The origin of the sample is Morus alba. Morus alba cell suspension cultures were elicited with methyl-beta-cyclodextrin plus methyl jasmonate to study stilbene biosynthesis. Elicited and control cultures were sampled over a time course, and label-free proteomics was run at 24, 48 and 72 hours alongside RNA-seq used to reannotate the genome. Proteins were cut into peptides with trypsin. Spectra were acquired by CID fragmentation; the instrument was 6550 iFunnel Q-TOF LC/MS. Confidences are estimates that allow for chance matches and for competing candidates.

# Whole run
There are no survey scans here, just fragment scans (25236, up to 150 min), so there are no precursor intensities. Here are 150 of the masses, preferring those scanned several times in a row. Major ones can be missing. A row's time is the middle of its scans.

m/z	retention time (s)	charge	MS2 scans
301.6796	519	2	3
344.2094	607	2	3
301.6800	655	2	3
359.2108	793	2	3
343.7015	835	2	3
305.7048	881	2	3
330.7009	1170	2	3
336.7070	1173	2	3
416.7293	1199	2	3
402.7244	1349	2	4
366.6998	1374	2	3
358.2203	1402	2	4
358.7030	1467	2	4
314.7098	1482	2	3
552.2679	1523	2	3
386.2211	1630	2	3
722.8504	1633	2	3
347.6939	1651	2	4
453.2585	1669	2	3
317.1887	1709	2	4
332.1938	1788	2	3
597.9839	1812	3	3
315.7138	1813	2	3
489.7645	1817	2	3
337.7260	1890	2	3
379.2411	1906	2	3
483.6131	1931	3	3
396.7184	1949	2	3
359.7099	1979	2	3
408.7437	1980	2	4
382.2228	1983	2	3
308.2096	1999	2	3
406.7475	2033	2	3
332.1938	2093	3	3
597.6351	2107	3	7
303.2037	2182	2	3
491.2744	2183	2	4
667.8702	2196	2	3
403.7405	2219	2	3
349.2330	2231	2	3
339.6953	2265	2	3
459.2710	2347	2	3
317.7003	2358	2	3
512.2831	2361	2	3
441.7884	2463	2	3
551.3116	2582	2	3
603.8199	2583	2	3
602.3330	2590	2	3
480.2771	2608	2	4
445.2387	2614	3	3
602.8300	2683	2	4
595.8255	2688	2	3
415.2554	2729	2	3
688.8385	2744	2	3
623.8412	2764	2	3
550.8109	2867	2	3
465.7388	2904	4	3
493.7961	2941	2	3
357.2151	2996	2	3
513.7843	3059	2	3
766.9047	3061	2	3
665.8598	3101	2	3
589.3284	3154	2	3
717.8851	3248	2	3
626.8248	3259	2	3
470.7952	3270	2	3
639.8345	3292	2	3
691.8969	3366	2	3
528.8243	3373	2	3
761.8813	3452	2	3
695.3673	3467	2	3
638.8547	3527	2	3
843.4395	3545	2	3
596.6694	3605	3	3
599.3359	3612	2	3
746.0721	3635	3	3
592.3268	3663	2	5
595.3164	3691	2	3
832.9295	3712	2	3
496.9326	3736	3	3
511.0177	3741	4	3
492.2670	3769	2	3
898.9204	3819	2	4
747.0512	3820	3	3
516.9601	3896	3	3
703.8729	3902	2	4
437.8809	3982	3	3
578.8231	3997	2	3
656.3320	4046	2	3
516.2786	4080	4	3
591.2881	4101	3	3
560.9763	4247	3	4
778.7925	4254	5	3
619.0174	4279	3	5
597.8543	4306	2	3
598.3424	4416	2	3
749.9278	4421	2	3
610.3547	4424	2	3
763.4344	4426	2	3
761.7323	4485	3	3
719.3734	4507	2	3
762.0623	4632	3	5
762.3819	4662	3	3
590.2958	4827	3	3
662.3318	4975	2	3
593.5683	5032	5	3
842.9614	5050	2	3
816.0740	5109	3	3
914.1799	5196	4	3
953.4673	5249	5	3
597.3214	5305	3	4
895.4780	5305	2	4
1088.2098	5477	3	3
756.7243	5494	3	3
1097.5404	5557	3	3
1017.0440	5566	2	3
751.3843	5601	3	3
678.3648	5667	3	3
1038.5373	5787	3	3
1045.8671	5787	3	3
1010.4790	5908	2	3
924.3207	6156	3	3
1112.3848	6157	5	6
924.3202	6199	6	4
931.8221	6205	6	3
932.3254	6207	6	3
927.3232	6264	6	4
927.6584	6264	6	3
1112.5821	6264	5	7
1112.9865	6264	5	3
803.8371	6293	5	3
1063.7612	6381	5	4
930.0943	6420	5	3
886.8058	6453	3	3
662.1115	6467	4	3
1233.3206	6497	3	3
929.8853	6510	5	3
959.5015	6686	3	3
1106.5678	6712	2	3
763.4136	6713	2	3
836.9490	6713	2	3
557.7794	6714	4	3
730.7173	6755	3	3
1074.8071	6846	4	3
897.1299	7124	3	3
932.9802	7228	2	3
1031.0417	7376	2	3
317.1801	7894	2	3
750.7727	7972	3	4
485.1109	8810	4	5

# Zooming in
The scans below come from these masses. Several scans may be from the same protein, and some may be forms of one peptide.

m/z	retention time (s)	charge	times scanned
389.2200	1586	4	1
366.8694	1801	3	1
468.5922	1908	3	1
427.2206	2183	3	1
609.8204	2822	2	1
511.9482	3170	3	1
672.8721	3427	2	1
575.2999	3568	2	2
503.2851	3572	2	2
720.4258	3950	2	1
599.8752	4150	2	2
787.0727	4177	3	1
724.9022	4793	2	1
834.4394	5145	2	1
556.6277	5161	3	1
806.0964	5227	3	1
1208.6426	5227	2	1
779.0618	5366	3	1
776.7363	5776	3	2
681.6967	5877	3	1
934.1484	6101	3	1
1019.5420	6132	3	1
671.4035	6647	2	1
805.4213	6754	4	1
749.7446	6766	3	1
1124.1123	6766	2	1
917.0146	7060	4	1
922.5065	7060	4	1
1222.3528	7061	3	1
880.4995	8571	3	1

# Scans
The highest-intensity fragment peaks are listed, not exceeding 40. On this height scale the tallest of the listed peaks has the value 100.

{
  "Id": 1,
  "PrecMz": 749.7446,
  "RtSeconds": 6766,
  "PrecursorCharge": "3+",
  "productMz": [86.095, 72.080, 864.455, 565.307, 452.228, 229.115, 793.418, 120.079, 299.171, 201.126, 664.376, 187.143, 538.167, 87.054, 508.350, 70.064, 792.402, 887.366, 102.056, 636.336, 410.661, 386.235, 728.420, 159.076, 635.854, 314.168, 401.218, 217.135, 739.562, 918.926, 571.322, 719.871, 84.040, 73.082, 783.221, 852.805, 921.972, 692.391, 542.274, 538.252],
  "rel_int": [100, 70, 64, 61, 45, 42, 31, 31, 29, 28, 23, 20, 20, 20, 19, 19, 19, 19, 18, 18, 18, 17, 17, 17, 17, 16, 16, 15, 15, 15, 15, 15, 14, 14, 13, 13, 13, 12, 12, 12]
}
Matched peaks: 452.228 y(3) +YNR; 565.307 y(4) +I; 664.376 y(5) +V; 793.418 y(6) +E; 864.455 y(7) +A; 299.171 b(3) +LAN; 314.168 int EIA; 72.080 imm(V); 86.095 imm(L/I); 87.054 imm(N); 102.056 imm(E); 120.079 imm(F); 73.082 imm(V) 13C
Match: LANLFNQAGIVEIAEVIYNR (fairly high)
Protein: 31 kDa ribonucleoprotein (L484_017695, W9SGL6, Morus notabilis)

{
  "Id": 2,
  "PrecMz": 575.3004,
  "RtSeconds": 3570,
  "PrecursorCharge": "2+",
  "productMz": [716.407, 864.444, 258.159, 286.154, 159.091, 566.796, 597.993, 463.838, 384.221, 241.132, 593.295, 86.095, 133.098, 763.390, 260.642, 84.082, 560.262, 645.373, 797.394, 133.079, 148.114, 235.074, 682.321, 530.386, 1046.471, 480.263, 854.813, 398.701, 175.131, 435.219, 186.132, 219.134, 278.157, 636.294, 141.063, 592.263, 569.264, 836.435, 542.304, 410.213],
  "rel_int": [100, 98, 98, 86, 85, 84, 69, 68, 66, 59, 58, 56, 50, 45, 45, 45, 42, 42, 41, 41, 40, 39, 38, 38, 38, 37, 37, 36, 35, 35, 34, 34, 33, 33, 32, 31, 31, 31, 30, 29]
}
Matched peaks: 763.390 y(7); 864.444 y(8) +T; 286.154 b(2) +WV; 258.159 a(2); 566.796 precursor-NH3++; 84.082 imm(K-NH3); 159.091 imm(W)
Match: WVTSPFDVAK (low)
Protein: threonine--tRNA ligase (L484_027813, W9RCY1, Morus notabilis), if the peptide is right

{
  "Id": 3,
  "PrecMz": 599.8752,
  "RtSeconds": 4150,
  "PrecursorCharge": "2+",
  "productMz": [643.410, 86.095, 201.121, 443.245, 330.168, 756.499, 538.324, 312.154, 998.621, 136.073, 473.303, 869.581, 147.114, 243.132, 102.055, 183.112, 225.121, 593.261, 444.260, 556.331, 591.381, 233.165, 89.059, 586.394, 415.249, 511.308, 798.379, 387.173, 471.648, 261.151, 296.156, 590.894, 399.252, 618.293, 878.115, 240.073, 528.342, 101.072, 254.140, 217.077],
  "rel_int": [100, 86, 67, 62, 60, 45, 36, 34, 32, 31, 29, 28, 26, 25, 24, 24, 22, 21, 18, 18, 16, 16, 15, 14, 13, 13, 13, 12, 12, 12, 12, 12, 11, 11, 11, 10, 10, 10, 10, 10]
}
Matched peaks: 147.114 y(1) +K; 473.303 y(4) +QVV; 586.394 y(5) +I; 643.410 y(6) +G; 756.499 y(7) +L; 869.581 y(8) +L; 998.621 y(9) +E; 201.121 b(2) +LS; 330.168 b(3) +E; 443.245 b(4) +L; 556.331 b(5) +L; 183.112 b(2)-H2O; 312.154 b(3)-H2O; 538.324 b(5)-H2O; 225.121 int EL-H2O; 243.132 int EL; 86.095 imm(L/I); 101.072 imm(Q); 102.055 imm(E)
Match: LSELLGIQVVK (high)
Protein: Phosphoglycerate kinase (L484_003011, W9R524, Morus notabilis)

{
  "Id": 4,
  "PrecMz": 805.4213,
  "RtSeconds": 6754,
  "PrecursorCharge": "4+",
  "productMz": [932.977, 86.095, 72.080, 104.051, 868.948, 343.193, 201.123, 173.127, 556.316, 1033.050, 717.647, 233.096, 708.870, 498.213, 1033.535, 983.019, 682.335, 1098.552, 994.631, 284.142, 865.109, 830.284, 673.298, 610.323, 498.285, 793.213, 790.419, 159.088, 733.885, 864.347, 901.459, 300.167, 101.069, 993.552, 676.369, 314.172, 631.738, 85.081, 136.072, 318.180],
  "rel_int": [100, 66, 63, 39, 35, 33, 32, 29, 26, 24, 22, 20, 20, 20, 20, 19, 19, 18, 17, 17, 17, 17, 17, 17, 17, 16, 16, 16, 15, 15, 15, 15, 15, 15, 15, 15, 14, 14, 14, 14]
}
Matched peaks: 318.180 y(3) +GNK; 868.948 y(16)++; 932.977 y(18)++ +GA; 1033.050 y(20)++ +TV; 1098.552 y(21)++ +M; 343.193 b(4); 556.316 b(6) +NV; 300.167 y(3)-H2O; 610.323 b(7)-NH3; 173.127 int SL-CO; 201.123 int SL; 233.096 int MT; 72.080 imm(V); 86.095 imm(L/I); 104.051 imm(M)
Match: ASLANVAPWIMTVGAGTLDRDFPAYAVLGNK (low)
Protein: Subtilisin-like protease (L484_027403, W9R6D5, Morus notabilis), if the peptide is right

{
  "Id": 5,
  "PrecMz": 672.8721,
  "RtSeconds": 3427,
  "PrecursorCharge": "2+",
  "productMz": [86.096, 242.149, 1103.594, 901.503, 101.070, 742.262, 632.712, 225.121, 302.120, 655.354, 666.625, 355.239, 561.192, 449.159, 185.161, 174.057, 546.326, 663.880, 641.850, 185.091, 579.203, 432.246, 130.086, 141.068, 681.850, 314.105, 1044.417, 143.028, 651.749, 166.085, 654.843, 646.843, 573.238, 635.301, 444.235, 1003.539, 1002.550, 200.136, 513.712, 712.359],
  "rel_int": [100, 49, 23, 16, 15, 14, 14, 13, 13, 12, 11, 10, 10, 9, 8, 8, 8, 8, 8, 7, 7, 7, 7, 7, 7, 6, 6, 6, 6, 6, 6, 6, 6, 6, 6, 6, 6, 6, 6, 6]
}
Matched peaks: 901.503 y(9); 1002.550 y(10) +T; 1103.594 y(11) +T; 242.149 b(2) +IQ; 130.086 y(1)-NH3; 225.121 b(2)-NH3; 712.359 b(7)-NH3; 663.880 precursor-H2O++; 86.096 imm(L/I); 101.070 imm(Q)
Match: IQTTGDLAADVLK (fairly high)
Protein: DNA-directed RNA polymerases I and III subunit RPAC2 (L484_006039, W9QP58, Morus notabilis)

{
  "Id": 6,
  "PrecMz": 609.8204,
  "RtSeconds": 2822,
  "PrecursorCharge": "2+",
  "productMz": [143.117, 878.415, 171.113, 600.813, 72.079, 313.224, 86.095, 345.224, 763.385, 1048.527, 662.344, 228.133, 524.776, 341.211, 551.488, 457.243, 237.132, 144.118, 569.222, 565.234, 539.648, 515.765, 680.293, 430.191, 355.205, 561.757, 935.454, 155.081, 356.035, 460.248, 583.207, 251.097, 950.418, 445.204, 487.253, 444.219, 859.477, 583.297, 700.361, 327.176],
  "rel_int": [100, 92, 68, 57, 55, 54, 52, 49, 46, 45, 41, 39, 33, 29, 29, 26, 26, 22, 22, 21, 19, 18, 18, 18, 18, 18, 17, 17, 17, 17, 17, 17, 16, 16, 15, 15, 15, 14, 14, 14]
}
Matched peaks: 345.224 y(3) +GLR; 460.248 y(4) +D; 662.344 y(6) +TT; 763.385 y(7) +T; 878.415 y(8) +D; 1048.527 y(10) +GL; 171.113 b(2) +GL; 228.133 b(3) +G; 487.253 y(9)-H2O++; 515.765 y(10)-H2O++; 143.117 a(2); 600.813 precursor-H2O++; 86.095 imm(L/I)
Match: GLGLDTTTDGLR (high)
Protein: Uncharacterized RNA-binding protein (L484_018683, W9S9W6, Morus notabilis)

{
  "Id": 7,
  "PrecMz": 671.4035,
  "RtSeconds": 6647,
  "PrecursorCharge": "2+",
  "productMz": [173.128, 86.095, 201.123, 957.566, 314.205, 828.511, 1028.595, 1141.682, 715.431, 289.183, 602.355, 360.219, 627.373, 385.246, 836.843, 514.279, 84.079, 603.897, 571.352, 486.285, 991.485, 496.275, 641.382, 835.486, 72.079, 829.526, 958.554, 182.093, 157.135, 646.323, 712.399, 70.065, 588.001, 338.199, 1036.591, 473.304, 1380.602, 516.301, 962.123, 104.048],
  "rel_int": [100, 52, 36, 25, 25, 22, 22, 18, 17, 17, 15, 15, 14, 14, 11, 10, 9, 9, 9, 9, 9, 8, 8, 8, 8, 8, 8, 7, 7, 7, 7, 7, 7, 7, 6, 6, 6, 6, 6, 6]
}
Matched peaks: 289.183 y(3) +AAK; 360.219 y(4) +A; 473.304 y(5) +I; 602.355 y(6) +E; 715.431 y(7) +L; 828.511 y(8) +I; 957.566 y(9) +E; 1028.595 y(10) +A; 1141.682 y(11) +L; 571.352 y(11)++; 201.123 b(2) +SI; 314.205 b(3) +L; 385.246 b(4) +A; 514.279 b(5) +E; 627.373 b(6) +I; 496.275 b(5)-H2O; 173.128 a(2); 86.095 imm(L/I)
Match: SILAEILEIAAAK (high)
Protein: Nuclear autoantigenic sperm protein (L484_011748, W9RUP5, Morus notabilis)

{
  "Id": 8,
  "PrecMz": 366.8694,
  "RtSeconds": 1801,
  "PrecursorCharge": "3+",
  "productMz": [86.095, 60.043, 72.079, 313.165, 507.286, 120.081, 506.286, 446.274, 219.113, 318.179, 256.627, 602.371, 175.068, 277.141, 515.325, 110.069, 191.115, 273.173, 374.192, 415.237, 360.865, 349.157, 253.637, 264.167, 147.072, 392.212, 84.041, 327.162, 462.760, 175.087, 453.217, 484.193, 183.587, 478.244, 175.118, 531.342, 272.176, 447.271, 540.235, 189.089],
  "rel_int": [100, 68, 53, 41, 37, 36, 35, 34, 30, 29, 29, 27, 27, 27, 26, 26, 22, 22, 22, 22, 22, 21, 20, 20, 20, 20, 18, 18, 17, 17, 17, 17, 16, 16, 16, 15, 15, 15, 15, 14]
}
Matched peaks: 175.118 y(1) +R; 446.274 y(4) +ASL; 462.760 y(8)++; 506.286 y(9)++ +S; 175.068 b(2) +SS; 540.235 b(5) +EHV; 327.162 b(6)++ +L; 60.043 a(1); 147.072 a(2); 360.865 precursor-H2O+++; 72.079 imm(V); 86.095 imm(L/I); 110.069 imm(H)
Match: SSEHVLASLR (fairly high)
Protein: Acyl-CoA-binding domain-containing protein (L484_002545, W9S9Z2, Morus notabilis)

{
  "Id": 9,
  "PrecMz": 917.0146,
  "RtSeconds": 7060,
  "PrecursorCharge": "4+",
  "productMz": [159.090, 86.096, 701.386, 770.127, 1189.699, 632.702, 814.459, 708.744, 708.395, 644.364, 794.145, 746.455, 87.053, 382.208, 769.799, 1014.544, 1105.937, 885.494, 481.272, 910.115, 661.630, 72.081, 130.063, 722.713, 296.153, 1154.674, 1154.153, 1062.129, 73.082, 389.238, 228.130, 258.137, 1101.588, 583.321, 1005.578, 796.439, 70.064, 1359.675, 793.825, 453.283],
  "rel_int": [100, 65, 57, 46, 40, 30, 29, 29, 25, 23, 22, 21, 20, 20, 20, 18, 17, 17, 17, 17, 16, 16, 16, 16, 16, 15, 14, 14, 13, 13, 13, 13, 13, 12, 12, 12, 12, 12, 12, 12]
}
Matched peaks: 389.238 y(3) +LEK; 644.364 y(6) +PTG; 701.386 y(7) +G; 814.459 y(8) +I; 885.494 y(9) +A; 1014.544 y(10) +E; 1101.588 y(11) +S; 382.208 b(4); 481.272 b(5) +V; 1005.578 b(20)++; 1062.129 b(21)++ +I; 1154.153 b(23)++ +LA; 1189.699 b(24)++ +A; 453.283 a(5); 70.064 imm(P); 72.081 imm(V); 86.096 imm(L/I); 159.090 imm(W)
Match: GPNLVTPQILKPDVIGPGVNILAAWSEAIGPTGLEK (fairly high)
Protein: Subtilisin-like protease (L484_027403, W9R6D5, Morus notabilis)

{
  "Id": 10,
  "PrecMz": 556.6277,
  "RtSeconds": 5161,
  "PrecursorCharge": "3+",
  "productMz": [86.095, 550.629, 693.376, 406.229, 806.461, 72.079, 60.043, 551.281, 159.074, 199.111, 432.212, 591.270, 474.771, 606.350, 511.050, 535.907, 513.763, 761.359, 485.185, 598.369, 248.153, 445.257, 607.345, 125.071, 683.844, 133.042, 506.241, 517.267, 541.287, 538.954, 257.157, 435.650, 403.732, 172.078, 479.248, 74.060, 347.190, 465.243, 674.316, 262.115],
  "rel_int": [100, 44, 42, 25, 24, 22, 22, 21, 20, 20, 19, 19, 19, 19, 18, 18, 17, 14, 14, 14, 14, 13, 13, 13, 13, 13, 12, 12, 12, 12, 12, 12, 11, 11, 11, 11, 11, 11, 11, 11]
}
Matched peaks: 74.060 y(1)++ +K; 406.229 y(4) +SAT; 606.350 y(6) +SL; 693.376 y(7) +S; 347.190 y(7)++; 806.461 y(8) +L; 403.732 y(8)++; 199.111 b(2) +TP; 591.270 b(6); 761.359 b(8) +LG; 445.257 y(9)-H2O++; 550.629 precursor-H2O+++; 159.074 int GT; 60.043 imm(S); 86.095 imm(L/I)
Match: TPMGGFLGTLSSLSATK (high)
Protein: Acetyl-CoA acetyltransferase 1 (AACT1, A0A1D8KVU8, Morus alba)

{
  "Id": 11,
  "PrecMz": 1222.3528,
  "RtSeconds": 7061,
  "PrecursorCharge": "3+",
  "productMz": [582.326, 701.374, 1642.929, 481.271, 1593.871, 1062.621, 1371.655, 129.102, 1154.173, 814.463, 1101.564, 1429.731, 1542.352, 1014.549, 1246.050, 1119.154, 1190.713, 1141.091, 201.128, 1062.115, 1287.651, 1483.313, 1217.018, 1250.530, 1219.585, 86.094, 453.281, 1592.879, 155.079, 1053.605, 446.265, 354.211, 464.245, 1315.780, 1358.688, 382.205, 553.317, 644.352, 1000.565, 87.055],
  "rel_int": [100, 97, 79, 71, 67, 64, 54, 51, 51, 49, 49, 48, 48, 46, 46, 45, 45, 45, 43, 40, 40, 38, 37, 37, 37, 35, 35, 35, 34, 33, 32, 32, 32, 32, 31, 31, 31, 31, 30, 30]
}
The same neutral mass as scan 9, in a different charge state and at about the same time. The peaks in common include that scan's b(5), b(21)++, b(23)++, y(6), y(7), y(8), y(10) and y(11).
Matched peaks: 446.265 y(4); 644.352 y(6) +PT; 701.374 y(7) +G; 814.463 y(8) +I; 1014.549 y(10) +EA; 1101.564 y(11) +S; 1287.651 y(12) +W; 1358.688 y(13) +A; 1429.731 y(14) +A; 1542.352 y(30)++; 1592.879 y(31)++ +T; 155.079 b(2) +GP; 382.205 b(4) +NL; 481.271 b(5) +V; 582.326 b(6) +T; 1642.929 b(16); 1062.115 b(21)++; 1154.173 b(23)++ +LA; 129.102 y(1)-H2O; 464.245 b(5)-NH3; 1053.605 b(21)-NH3++; 354.211 a(4); 453.281 a(5); 86.094 imm(L/I); 87.055 imm(N); 1062.621 b(21)++ 13C
Match: GPNLVTPQILKPDVIGPGVNILAAWSEAIGPTGLEK (fairly high)
Protein: Subtilisin-like protease (L484_027403, W9R6D5, Morus notabilis)

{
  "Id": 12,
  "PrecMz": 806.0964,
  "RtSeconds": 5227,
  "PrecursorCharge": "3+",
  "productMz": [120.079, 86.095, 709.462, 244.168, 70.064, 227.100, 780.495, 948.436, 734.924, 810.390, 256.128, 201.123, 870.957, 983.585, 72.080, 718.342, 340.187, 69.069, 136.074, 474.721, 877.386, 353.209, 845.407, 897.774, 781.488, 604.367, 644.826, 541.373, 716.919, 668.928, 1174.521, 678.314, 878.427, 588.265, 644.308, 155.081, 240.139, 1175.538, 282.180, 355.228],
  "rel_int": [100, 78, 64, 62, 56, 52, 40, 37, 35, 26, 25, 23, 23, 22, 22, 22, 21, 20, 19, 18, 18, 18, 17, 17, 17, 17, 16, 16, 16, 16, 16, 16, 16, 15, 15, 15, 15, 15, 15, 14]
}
Matched peaks: 244.168 y(2) +PK; 541.373 y(5) +LAI; 709.462 y(7) +PA; 355.228 y(7)++; 780.495 y(8) +A; 734.924 y(14)++; 201.123 b(2) +IS; 678.314 b(7); 948.436 b(10) +AQA; 1174.521 b(12) +PE; 240.139 b(3)-H2O; 227.100 int PE; 282.180 int PAL; 340.187 int PEL; 70.064 imm(P); 86.095 imm(L/I); 120.079 imm(F); 136.074 imm(Y)
Match: ISGYADAAQAPELFTTAPALAIPK (fairly high)
Protein: Acetyl-CoA acetyltransferase 1 (AACT1, A0A1D8KVU8, Morus alba)

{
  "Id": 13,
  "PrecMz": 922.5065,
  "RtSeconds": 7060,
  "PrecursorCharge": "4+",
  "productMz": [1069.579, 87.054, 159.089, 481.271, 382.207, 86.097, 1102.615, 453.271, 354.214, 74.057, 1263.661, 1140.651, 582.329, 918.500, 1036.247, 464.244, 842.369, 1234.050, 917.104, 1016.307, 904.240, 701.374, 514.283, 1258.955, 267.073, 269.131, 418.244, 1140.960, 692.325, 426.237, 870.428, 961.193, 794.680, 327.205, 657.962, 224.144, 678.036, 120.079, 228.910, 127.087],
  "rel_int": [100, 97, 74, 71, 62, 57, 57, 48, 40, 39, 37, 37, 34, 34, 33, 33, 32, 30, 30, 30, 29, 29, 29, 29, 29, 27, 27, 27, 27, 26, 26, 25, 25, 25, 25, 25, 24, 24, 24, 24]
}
Matched peaks: nothing assigned
Match: no peptide assigned

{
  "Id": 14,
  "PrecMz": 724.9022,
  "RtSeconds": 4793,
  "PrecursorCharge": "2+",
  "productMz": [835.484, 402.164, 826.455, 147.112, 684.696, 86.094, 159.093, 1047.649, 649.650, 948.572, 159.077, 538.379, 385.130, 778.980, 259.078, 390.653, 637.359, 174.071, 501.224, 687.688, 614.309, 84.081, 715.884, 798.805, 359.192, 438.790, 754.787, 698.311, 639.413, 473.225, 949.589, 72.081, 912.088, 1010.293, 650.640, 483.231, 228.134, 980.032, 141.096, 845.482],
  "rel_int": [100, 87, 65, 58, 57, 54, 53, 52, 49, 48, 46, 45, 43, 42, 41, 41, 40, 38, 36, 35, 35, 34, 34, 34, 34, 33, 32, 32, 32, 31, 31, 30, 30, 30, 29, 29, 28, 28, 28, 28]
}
Matched peaks: 147.112 y(1) +K; 835.484 y(7); 948.572 y(8) +I; 1047.649 y(9) +V; 159.077 b(2) +SA; 402.164 b(4) +NE; 501.224 b(5) +V; 614.309 b(6) +I; 826.455 b(8) +LV; 637.359 y(11)-NH3++; 385.130 b(4)-NH3; 715.884 precursor-H2O++; 72.081 imm(V); 84.081 imm(K-NH3); 86.094 imm(L/I)
Match: SANEVILVIEAYK (high)
Protein: DUF3700 domain-containing protein (L484_007352, W9QVD1, Morus notabilis)

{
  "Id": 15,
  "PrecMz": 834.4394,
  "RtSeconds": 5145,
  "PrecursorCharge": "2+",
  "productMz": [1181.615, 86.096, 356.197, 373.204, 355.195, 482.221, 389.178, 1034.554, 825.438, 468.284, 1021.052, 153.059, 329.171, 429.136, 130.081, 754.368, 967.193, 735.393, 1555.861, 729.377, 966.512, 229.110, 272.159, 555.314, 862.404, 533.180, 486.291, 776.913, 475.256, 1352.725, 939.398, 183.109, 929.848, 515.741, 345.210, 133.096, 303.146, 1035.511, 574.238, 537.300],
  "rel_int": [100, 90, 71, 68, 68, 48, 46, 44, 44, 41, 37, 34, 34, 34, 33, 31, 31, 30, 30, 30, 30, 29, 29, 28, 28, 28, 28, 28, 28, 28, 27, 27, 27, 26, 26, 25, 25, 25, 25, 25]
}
Matched peaks: 735.393 y(15)++; 862.404 b(9); 825.438 precursor-H2O++; 86.096 imm(L/I)
Match: TPMGGFLGTLSSLSATK (low)
Protein: Acetyl-CoA acetyltransferase 1 (AACT1, A0A1D8KVU8, Morus alba), if the peptide is right

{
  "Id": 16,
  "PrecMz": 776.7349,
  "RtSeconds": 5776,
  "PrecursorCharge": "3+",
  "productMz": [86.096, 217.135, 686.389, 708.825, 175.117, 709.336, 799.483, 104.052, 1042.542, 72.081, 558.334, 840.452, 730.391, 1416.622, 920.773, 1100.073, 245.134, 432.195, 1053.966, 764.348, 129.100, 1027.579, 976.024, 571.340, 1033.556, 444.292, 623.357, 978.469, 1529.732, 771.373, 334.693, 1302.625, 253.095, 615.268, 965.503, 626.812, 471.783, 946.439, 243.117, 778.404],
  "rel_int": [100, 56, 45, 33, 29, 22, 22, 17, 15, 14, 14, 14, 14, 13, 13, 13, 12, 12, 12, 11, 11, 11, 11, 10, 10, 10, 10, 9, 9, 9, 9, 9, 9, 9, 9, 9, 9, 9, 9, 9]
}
Matched peaks: 175.117 y(1) +R; 444.292 y(4) +AVV; 558.334 y(5) +N; 686.389 y(6) +Q; 799.483 y(7) +L; 1027.579 y(9) +DI; 1042.542 y(18)++; 245.134 b(2) +MI; 1416.622 b(12); 708.825 b(12)++; 1529.732 b(13) +I; 978.469 b(17)++; 1033.556 y(18)-H2O++; 217.135 a(2); 72.081 imm(V); 86.096 imm(L/I); 104.052 imm(M)
Match: MIESFSHDQLLDILQNAVVR (fairly high)
Protein: Uncharacterized RNA-binding protein (L484_018683, W9S9W6, Morus notabilis)

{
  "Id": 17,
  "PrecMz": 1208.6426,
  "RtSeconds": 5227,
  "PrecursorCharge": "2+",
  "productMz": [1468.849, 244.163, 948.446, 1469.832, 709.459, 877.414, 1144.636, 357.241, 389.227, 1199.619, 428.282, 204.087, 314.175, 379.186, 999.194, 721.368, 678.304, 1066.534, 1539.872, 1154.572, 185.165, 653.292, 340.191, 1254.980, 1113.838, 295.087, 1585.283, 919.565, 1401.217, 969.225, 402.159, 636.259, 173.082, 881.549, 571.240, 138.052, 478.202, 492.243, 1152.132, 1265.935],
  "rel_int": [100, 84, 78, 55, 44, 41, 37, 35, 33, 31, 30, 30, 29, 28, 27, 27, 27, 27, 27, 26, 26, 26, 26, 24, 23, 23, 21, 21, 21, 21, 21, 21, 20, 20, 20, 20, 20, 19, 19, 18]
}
The same neutral mass as scan 12, at another charge and at about the same time. The peaks in common include scan 12's b(7), b(10), y(2) and y(7).
Matched peaks: 244.163 y(2) +PK; 428.282 y(4) +AI; 709.459 y(7) +PAL; 881.549 y(9) +TA; 1468.849 y(14); 1539.872 y(15) +A; 492.243 b(5); 678.304 b(7) +DA; 877.414 b(9) +AQ; 948.446 b(10) +A; 1199.619 precursor-H2O++
Match: ISGYADAAQAPELFTTAPALAIPK (fairly high)
Protein: Acetyl-CoA acetyltransferase 1 (AACT1, A0A1D8KVU8, Morus alba)

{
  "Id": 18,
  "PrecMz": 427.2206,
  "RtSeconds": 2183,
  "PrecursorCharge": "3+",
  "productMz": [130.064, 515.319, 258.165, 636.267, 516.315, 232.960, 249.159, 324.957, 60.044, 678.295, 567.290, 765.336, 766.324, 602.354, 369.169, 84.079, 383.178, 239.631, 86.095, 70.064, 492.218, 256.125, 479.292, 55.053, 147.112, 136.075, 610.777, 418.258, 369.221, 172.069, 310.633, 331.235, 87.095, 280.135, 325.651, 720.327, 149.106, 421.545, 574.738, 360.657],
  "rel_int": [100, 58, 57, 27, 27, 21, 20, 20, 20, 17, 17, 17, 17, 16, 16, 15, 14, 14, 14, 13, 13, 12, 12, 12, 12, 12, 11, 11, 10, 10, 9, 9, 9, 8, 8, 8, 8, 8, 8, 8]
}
Matched peaks: 147.112 y(1) +K; 331.235 y(3) +AI; 418.258 y(4) +S; 515.319 y(5) +P; 258.165 y(5)++; 602.354 y(6) +S; 280.135 b(3) +AAH; 492.218 b(5) +PD; 678.295 b(6) +W; 765.336 b(7) +S; 249.159 y(5)-H2O++; 421.545 precursor-NH3+++; 60.044 imm(S); 70.064 imm(P); 86.095 imm(L/I)
Match: AAHPDWSPSAIK (high)
Protein: Subtilisin-like protease (L484_027403, W9R6D5, Morus notabilis)

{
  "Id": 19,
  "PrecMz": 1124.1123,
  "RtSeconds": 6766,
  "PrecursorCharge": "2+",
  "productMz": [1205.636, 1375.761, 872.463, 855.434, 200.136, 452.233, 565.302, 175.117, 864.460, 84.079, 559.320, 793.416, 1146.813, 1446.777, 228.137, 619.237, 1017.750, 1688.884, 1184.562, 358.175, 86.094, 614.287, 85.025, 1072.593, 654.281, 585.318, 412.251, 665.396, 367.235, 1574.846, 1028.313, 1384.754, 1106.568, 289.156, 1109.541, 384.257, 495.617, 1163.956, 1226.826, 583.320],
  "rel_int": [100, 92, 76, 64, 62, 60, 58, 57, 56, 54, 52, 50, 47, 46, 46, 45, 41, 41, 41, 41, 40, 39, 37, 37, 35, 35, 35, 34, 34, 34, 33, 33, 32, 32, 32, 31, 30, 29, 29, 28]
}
The same neutral mass as scan 1, at another charge and at about the same time. Shared peaks include that scan's y(3), y(4), y(6) and y(7).
Matched peaks: 175.117 y(1) +R; 289.156 y(2) +N; 452.233 y(3) +Y; 565.302 y(4) +I; 793.416 y(6) +EV; 864.460 y(7) +A; 1106.568 y(9) +EI; 1205.636 y(10) +V; 1375.761 y(12) +GI; 1446.777 y(13) +A; 1574.846 y(14) +Q; 1688.884 y(15) +N; 412.251 b(4); 559.320 b(5) +F; 872.463 b(8) +NQA; 855.434 b(8)-NH3; 384.257 a(4); 86.094 imm(L/I)
Match: LANLFNQAGIVEIAEVIYNR (high)
Protein: 31 kDa ribonucleoprotein (L484_017695, W9SGL6, Morus notabilis)

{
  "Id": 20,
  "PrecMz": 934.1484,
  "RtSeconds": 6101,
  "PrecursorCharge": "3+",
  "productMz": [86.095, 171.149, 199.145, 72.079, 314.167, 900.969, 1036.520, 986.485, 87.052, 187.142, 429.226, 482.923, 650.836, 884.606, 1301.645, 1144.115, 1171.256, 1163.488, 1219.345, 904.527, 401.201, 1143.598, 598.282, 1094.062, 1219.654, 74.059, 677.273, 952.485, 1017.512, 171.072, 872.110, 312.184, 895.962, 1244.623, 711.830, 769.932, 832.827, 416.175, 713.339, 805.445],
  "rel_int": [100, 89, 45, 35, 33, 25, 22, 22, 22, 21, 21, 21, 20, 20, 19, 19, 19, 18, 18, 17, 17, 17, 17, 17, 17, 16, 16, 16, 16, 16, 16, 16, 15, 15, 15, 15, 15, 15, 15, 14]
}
Matched peaks: 74.059 y(1)++ +K; 1036.520 y(18)++; 1143.598 y(20)++ +TL; 1301.645 y(23)++ +DSN; 199.145 b(2) +VV; 314.167 b(3) +D; 401.201 b(4) +S; 598.282 b(6)-H2O; 1244.623 b(12)-H2O; 171.149 a(2); 416.175 int VDSN; 72.079 imm(V); 86.095 imm(L/I)
Match: VVDSNTLTVAFDETTTLEDVDKLFK (fairly high)
Protein: Glycine cleavage system P protein (L484_019506, W9RBP3, Morus notabilis)

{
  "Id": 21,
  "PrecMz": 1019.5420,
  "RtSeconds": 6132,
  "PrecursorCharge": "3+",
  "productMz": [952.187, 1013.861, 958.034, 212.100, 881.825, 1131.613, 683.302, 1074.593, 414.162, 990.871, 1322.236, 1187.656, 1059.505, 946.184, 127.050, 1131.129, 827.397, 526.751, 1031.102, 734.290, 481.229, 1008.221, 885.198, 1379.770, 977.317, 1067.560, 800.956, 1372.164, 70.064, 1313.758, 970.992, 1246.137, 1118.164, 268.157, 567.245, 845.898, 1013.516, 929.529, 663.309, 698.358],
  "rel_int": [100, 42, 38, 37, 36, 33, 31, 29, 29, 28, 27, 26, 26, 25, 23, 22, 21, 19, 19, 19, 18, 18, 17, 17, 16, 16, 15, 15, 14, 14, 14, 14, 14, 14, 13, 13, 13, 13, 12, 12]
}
Matched peaks: 1074.593 y(21)++; 1131.129 y(22)++ +L; 1187.656 y(23)++ +L; 1322.236 y(26)++ +PTA; 952.187 y(28)+++ +PN; 414.162 b(4); 683.302 b(7) +PTA; 1013.861 precursor-NH3+++; 70.064 imm(P)
Match: SDPNPTALLSFGGTVLNVRPSPVVAAFSSR (low)
Protein: Subtilisin-like protease (L484_027403, W9R6D5, Morus notabilis), if the peptide is right

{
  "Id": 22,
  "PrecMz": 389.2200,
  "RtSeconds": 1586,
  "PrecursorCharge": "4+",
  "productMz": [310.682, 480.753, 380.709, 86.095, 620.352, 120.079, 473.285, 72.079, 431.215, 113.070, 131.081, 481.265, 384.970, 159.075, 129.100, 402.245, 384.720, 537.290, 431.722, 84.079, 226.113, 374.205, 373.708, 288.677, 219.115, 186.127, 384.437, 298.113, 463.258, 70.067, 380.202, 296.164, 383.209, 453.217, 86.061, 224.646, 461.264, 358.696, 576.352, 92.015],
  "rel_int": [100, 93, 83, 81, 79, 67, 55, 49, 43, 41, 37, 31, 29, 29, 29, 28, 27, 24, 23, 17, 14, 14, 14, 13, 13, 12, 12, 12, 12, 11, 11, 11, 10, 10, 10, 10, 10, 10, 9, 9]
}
Matched peaks: 373.708 y(7)++; 431.215 y(8)++ +D; 480.753 y(9)++ +V; 537.290 y(10)++ +I; 186.127 b(2) +GK; 129.100 y(1)-H2O; 463.258 b(5)-H2O; 576.352 b(6)-H2O; 288.677 b(6)-H2O++; 384.720 precursor-H2O++++; 70.067 imm(P); 72.079 imm(V); 86.095 imm(L/I); 384.970 precursor-H2O++++ 13C
Match: GKPPTIVDKDEGLGK (fairly high)
Protein: Acetyl-CoA acetyltransferase 1 (AACT1, A0A1D8KVU8, Morus alba)

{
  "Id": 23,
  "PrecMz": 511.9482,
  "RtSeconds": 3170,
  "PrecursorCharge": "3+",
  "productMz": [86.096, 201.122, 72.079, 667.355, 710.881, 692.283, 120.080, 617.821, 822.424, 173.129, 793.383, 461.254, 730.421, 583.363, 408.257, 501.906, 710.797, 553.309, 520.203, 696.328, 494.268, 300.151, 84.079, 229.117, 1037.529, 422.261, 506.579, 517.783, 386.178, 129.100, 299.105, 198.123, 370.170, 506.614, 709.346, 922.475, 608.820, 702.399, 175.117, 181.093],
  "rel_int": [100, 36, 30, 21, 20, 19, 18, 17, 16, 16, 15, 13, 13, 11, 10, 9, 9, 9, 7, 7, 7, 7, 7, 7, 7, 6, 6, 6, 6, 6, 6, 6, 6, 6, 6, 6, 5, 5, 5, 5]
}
Matched peaks: 175.117 y(1) +R; 494.268 y(4) +TFA; 696.328 y(6) +SD; 793.383 y(7) +P; 517.783 y(9)++ +LK; 553.309 y(10)++ +A; 617.821 y(11)++ +E; 667.355 y(12)++ +V; 710.881 y(13)++ +S; 201.122 b(2) +IS; 608.820 y(11)-H2O++; 173.129 a(2); 229.117 int VE; 72.079 imm(V); 84.079 imm(K-NH3); 86.096 imm(L/I); 120.080 imm(F)
Match: ISVEALKPSDTFAR (high)
Protein: Glycine cleavage system P protein (L484_019506, W9RBP3, Morus notabilis)

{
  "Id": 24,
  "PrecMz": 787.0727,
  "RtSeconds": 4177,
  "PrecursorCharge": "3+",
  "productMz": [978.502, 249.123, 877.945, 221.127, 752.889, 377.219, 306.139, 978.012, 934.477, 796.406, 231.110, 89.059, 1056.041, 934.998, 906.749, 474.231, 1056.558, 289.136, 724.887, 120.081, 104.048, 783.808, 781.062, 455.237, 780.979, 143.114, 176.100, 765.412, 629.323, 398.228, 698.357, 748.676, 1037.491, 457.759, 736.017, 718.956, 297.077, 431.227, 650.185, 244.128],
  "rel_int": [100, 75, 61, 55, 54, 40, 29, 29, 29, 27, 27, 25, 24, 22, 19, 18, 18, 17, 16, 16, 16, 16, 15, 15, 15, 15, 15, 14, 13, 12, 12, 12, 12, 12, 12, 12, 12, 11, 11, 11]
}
Matched peaks: 752.889 y(15)++; 796.406 y(16)++ +S; 877.945 y(17)++ +Y; 934.477 y(18)++ +L; 978.012 y(19)++ +S; 1056.041 y(21)++ +GV; 249.123 b(2) +FT; 306.139 b(3) +G; 231.110 b(2)-H2O; 474.231 b(5)-H2O; 221.127 a(2); 781.062 precursor-H2O+++; 244.128 int DK; 120.081 imm(F)
Match: FTGVSLYSGPGMGDKPVGLVYSK (fairly high)
Protein: Subtilisin-like protease (L484_027403, W9R6D5, Morus notabilis)

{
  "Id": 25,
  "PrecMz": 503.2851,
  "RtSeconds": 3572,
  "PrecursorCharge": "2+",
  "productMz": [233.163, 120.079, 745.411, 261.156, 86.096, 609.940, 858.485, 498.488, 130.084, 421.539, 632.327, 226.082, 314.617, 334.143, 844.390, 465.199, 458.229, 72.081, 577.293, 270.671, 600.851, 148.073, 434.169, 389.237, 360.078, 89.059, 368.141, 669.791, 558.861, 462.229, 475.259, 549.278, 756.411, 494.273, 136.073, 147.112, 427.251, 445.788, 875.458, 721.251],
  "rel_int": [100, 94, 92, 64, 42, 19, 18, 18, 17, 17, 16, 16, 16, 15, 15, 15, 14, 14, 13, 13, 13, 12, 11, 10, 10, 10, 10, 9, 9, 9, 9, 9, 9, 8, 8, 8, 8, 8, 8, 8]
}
Matched peaks: 147.112 y(1) +K; 389.237 y(3) +LE; 632.327 y(5) +EN; 745.411 y(6) +L; 858.485 y(7) +L; 261.156 b(2) +FL; 130.084 y(1)-NH3; 233.163 a(2); 494.273 precursor-H2O++; 86.096 imm(L/I); 120.079 imm(F)
Match: FLLENLEK (medium); else FLAIDAVEK (very low)
The evidence is split between these peptides.
Protein: Mitochondrial inner membrane protease ATP23 (L484_017764, W9R362, Morus notabilis), if the peptide is right

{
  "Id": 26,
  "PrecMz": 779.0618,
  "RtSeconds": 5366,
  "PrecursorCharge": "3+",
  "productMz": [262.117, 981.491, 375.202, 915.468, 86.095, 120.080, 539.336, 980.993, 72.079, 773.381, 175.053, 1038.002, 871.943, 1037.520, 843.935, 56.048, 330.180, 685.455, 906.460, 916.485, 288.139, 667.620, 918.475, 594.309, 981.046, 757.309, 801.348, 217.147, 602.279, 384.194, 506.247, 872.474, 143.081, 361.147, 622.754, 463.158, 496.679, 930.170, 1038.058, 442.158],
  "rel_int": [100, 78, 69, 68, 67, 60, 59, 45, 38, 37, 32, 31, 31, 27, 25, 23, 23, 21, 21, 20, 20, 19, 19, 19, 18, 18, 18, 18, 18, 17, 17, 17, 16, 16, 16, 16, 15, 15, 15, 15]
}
Matched peaks: 685.455 y(7); 871.943 y(17)++; 915.468 y(18)++ +S; 980.993 y(19)++ +M; 1037.520 y(20)++ +I; 262.117 b(2) +FN; 375.202 b(3) +I; 506.247 b(4) +M; 906.460 y(18)-H2O++; 773.381 precursor-NH3+++; 143.081 int AA; 86.095 imm(L/I); 120.080 imm(F); 981.491 y(19)++ 13C
Match: FNIMSGTSMSC[Carbamidomethyl]PHISGLAALLK (low)
Protein: Subtilisin-like protease (L484_027403, W9R6D5, Morus notabilis), if the peptide is right

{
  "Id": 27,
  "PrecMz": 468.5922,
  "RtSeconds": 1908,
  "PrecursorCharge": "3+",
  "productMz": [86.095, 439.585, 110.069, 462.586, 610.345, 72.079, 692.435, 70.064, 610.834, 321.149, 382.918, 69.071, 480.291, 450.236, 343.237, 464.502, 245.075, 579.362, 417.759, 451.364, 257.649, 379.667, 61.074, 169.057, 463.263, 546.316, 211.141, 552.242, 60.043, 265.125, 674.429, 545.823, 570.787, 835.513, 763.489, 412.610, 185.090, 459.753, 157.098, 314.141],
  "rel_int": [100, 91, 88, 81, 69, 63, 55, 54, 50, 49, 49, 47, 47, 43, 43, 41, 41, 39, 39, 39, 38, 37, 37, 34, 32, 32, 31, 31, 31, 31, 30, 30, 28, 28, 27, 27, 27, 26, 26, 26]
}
Matched peaks: 343.237 y(3) +PVK; 480.291 y(4) +H; 579.362 y(5) +V; 692.435 y(6) +L; 763.489 y(7) +A; 417.759 y(8)++ +A; 545.823 y(11)++ +GAQ; 610.345 y(12)++ +E; 439.585 y(13)+++ +P; 185.090 b(2) +SP; 463.263 y(4)-NH3; 552.242 b(6)-H2O; 570.787 b(12)-H2O++; 157.098 a(2); 462.586 precursor-H2O+++; 70.064 imm(P); 72.079 imm(V); 86.095 imm(L/I); 110.069 imm(H)
Match: SPEGAQAALVHPVK (high)
Protein: a variant or close relative of Uncharacterized RNA-binding protein (L484_018683, W9S9W6, Morus notabilis)

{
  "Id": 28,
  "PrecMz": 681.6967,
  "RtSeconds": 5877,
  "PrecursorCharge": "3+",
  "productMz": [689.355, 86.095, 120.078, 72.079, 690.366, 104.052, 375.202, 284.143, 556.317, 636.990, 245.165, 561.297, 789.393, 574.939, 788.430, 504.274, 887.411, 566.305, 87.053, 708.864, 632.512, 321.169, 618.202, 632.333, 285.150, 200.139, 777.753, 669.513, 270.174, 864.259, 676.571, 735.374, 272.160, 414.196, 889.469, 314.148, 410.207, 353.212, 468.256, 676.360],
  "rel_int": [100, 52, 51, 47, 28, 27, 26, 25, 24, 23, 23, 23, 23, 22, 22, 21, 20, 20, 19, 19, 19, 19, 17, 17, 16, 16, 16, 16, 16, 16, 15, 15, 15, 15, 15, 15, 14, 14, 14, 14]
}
Matched peaks: 504.274 y(4); 561.297 y(5) +G; 632.333 y(6) +A; 689.355 y(7) +G; 788.430 y(8) +V; 889.469 y(9) +T; 708.864 y(13)++; 272.160 b(3) +ASL; 735.374 y(14)-H2O++; 468.256 int APWI; 72.079 imm(V); 86.095 imm(L/I); 104.052 imm(M)
Match: ASLANVAPWIMTVGAGTLDR (fairly high)
Protein: Subtilisin-like protease (L484_027403, W9R6D5, Morus notabilis)

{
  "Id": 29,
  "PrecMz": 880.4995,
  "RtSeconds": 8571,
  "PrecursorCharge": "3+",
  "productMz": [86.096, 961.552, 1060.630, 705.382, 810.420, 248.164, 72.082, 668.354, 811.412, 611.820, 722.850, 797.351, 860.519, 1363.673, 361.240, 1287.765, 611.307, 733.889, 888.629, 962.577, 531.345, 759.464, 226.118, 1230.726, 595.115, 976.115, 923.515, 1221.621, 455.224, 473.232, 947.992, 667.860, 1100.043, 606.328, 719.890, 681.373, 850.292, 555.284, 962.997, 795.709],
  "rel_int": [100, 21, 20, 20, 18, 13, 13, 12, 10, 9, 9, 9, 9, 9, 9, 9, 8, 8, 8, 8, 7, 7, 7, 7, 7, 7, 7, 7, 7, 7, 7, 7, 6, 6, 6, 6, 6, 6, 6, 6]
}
Matched peaks: 248.164 y(2) +TK; 361.240 y(3) +I; 531.345 y(5) +GL; 759.464 y(7) +VE; 860.519 y(8) +T; 961.552 y(9) +T; 1060.630 y(10) +V; 1230.726 y(12) +GI; 1287.765 y(13) +G; 681.373 b(6); 810.420 b(7) +E; 923.515 b(8) +L; 1221.621 b(12)-H2O; 72.082 imm(V); 86.096 imm(L/I)
Match: IPELDLELASGTLGGIVTTVEGLITK (fairly high)
Protein: Zinc finger protein (L484_018464, W9SBI9, Morus notabilis)

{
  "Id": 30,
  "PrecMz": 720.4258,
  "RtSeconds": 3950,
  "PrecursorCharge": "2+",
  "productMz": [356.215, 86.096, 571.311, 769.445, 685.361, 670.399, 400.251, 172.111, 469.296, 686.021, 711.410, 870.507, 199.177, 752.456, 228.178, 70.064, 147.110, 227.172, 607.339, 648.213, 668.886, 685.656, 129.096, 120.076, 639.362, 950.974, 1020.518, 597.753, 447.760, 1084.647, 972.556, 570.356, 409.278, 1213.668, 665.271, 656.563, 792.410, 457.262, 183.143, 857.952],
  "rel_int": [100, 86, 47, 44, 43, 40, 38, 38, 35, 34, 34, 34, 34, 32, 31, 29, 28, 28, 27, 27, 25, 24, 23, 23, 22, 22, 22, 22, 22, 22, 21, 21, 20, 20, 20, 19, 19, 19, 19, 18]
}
Matched peaks: nothing assigned
Match: unassigned

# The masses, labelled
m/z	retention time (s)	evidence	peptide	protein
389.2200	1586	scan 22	GKPPTIVDKDEGLGK	AACT1
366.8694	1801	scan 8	SSEHVLASLR	Acyl-CoA-binding domain-containing protein (W9S9Z2)
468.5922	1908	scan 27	SPEGAQAALVHPVK	a variant or close relative of Uncharacterized RNA-binding protein (W9S9W6)
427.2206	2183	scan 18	AAHPDWSPSAIK	Subtilisin-like protease (W9R6D5)
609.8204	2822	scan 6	GLGLDTTTDGLR	Uncharacterized RNA-binding protein (W9S9W6)
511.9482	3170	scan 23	ISVEALKPSDTFAR	Glycine cleavage system P protein (W9RBP3)
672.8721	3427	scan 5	IQTTGDLAADVLK	DNA-directed RNA polymerases I and III subunit RPAC2 (W9QP58)
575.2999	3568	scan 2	WVTSPFDVAK (uncertain)	threonine--tRNA ligase (W9RCY1), if the peptide is right
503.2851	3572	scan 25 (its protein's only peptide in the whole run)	FLLENLEK (uncertain)	Mitochondrial inner membrane protease ATP23 (W9R362), if the peptide is right (rests on one peptide)
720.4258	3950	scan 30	no label	-
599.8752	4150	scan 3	LSELLGIQVVK	Phosphoglycerate kinase (W9R524)
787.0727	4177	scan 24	FTGVSLYSGPGMGDKPVGLVYSK	Subtilisin-like protease (W9R6D5)
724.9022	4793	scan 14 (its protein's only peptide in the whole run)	SANEVILVIEAYK	DUF3700 domain-containing protein (W9QVD1) (rests on one peptide)
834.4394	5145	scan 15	TPMGGFLGTLSSLSATK (uncertain)	AACT1, if the peptide is right
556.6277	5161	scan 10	TPMGGFLGTLSSLSATK	AACT1
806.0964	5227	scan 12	ISGYADAAQAPELFTTAPALAIPK	AACT1
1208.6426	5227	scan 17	ISGYADAAQAPELFTTAPALAIPK	AACT1
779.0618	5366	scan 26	FNIMSGTSMSC[Carbamidomethyl]PHISGLAALLK (uncertain)	Subtilisin-like protease (W9R6D5), if the peptide is right
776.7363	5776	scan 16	MIESFSHDQLLDILQNAVVR	Uncharacterized RNA-binding protein (W9S9W6)
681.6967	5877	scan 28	ASLANVAPWIMTVGAGTLDR	Subtilisin-like protease (W9R6D5)
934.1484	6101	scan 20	VVDSNTLTVAFDETTTLEDVDKLFK	Glycine cleavage system P protein (W9RBP3)
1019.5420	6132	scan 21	SDPNPTALLSFGGTVLNVRPSPVVAAFSSR (uncertain)	Subtilisin-like protease (W9R6D5), if the peptide is right
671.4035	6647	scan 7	SILAEILEIAAAK	Nuclear autoantigenic sperm protein (W9RUP5)
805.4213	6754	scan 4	ASLANVAPWIMTVGAGTLDRDFPAYAVLGNK (uncertain)	Subtilisin-like protease (W9R6D5), if the peptide is right
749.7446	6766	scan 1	LANLFNQAGIVEIAEVIYNR	31 kDa ribonucleoprotein (W9SGL6)
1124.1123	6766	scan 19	LANLFNQAGIVEIAEVIYNR	31 kDa ribonucleoprotein (W9SGL6)
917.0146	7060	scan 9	GPNLVTPQILKPDVIGPGVNILAAWSEAIGPTGLEK	Subtilisin-like protease (W9R6D5)
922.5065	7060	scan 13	no label	-
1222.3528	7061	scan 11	GPNLVTPQILKPDVIGPGVNILAAWSEAIGPTGLEK	Subtilisin-like protease (W9R6D5)
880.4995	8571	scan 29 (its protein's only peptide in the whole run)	IPELDLELASGTLGGIVTTVEGLITK	Zinc finger protein (W9SBI9) (rests on one peptide)

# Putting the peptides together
- Scans 6, 16 and 27: 3 peptides of Uncharacterized RNA-binding protein (L484_018683, W9S9W6, Morus notabilis) or of its close relatives.
- Scans 9, 11, 18, 24 and 28: 4 peptides of Subtilisin-like protease (L484_027403, W9R6D5, Morus notabilis). These scans cover residues 322-341, 355-377, 494-529 and 558-569 of its 761 residues. Scans 4, 21 and 26 may belong here too.
- Scans 10, 12, 17 and 22: 3 peptides of Acetyl-CoA acetyltransferase 1 (AACT1, A0A1D8KVU8, Morus alba). These scans cover residues 21-37, 218-232 and 286-309 of its 403 residues. Scan 15 may belong here too.
- Scans 20 and 23: 2 peptides of Glycine cleavage system P protein (L484_019506, W9RBP3, Morus notabilis). These scans cover residues 83-96 and 497-521 of its 1059 residues.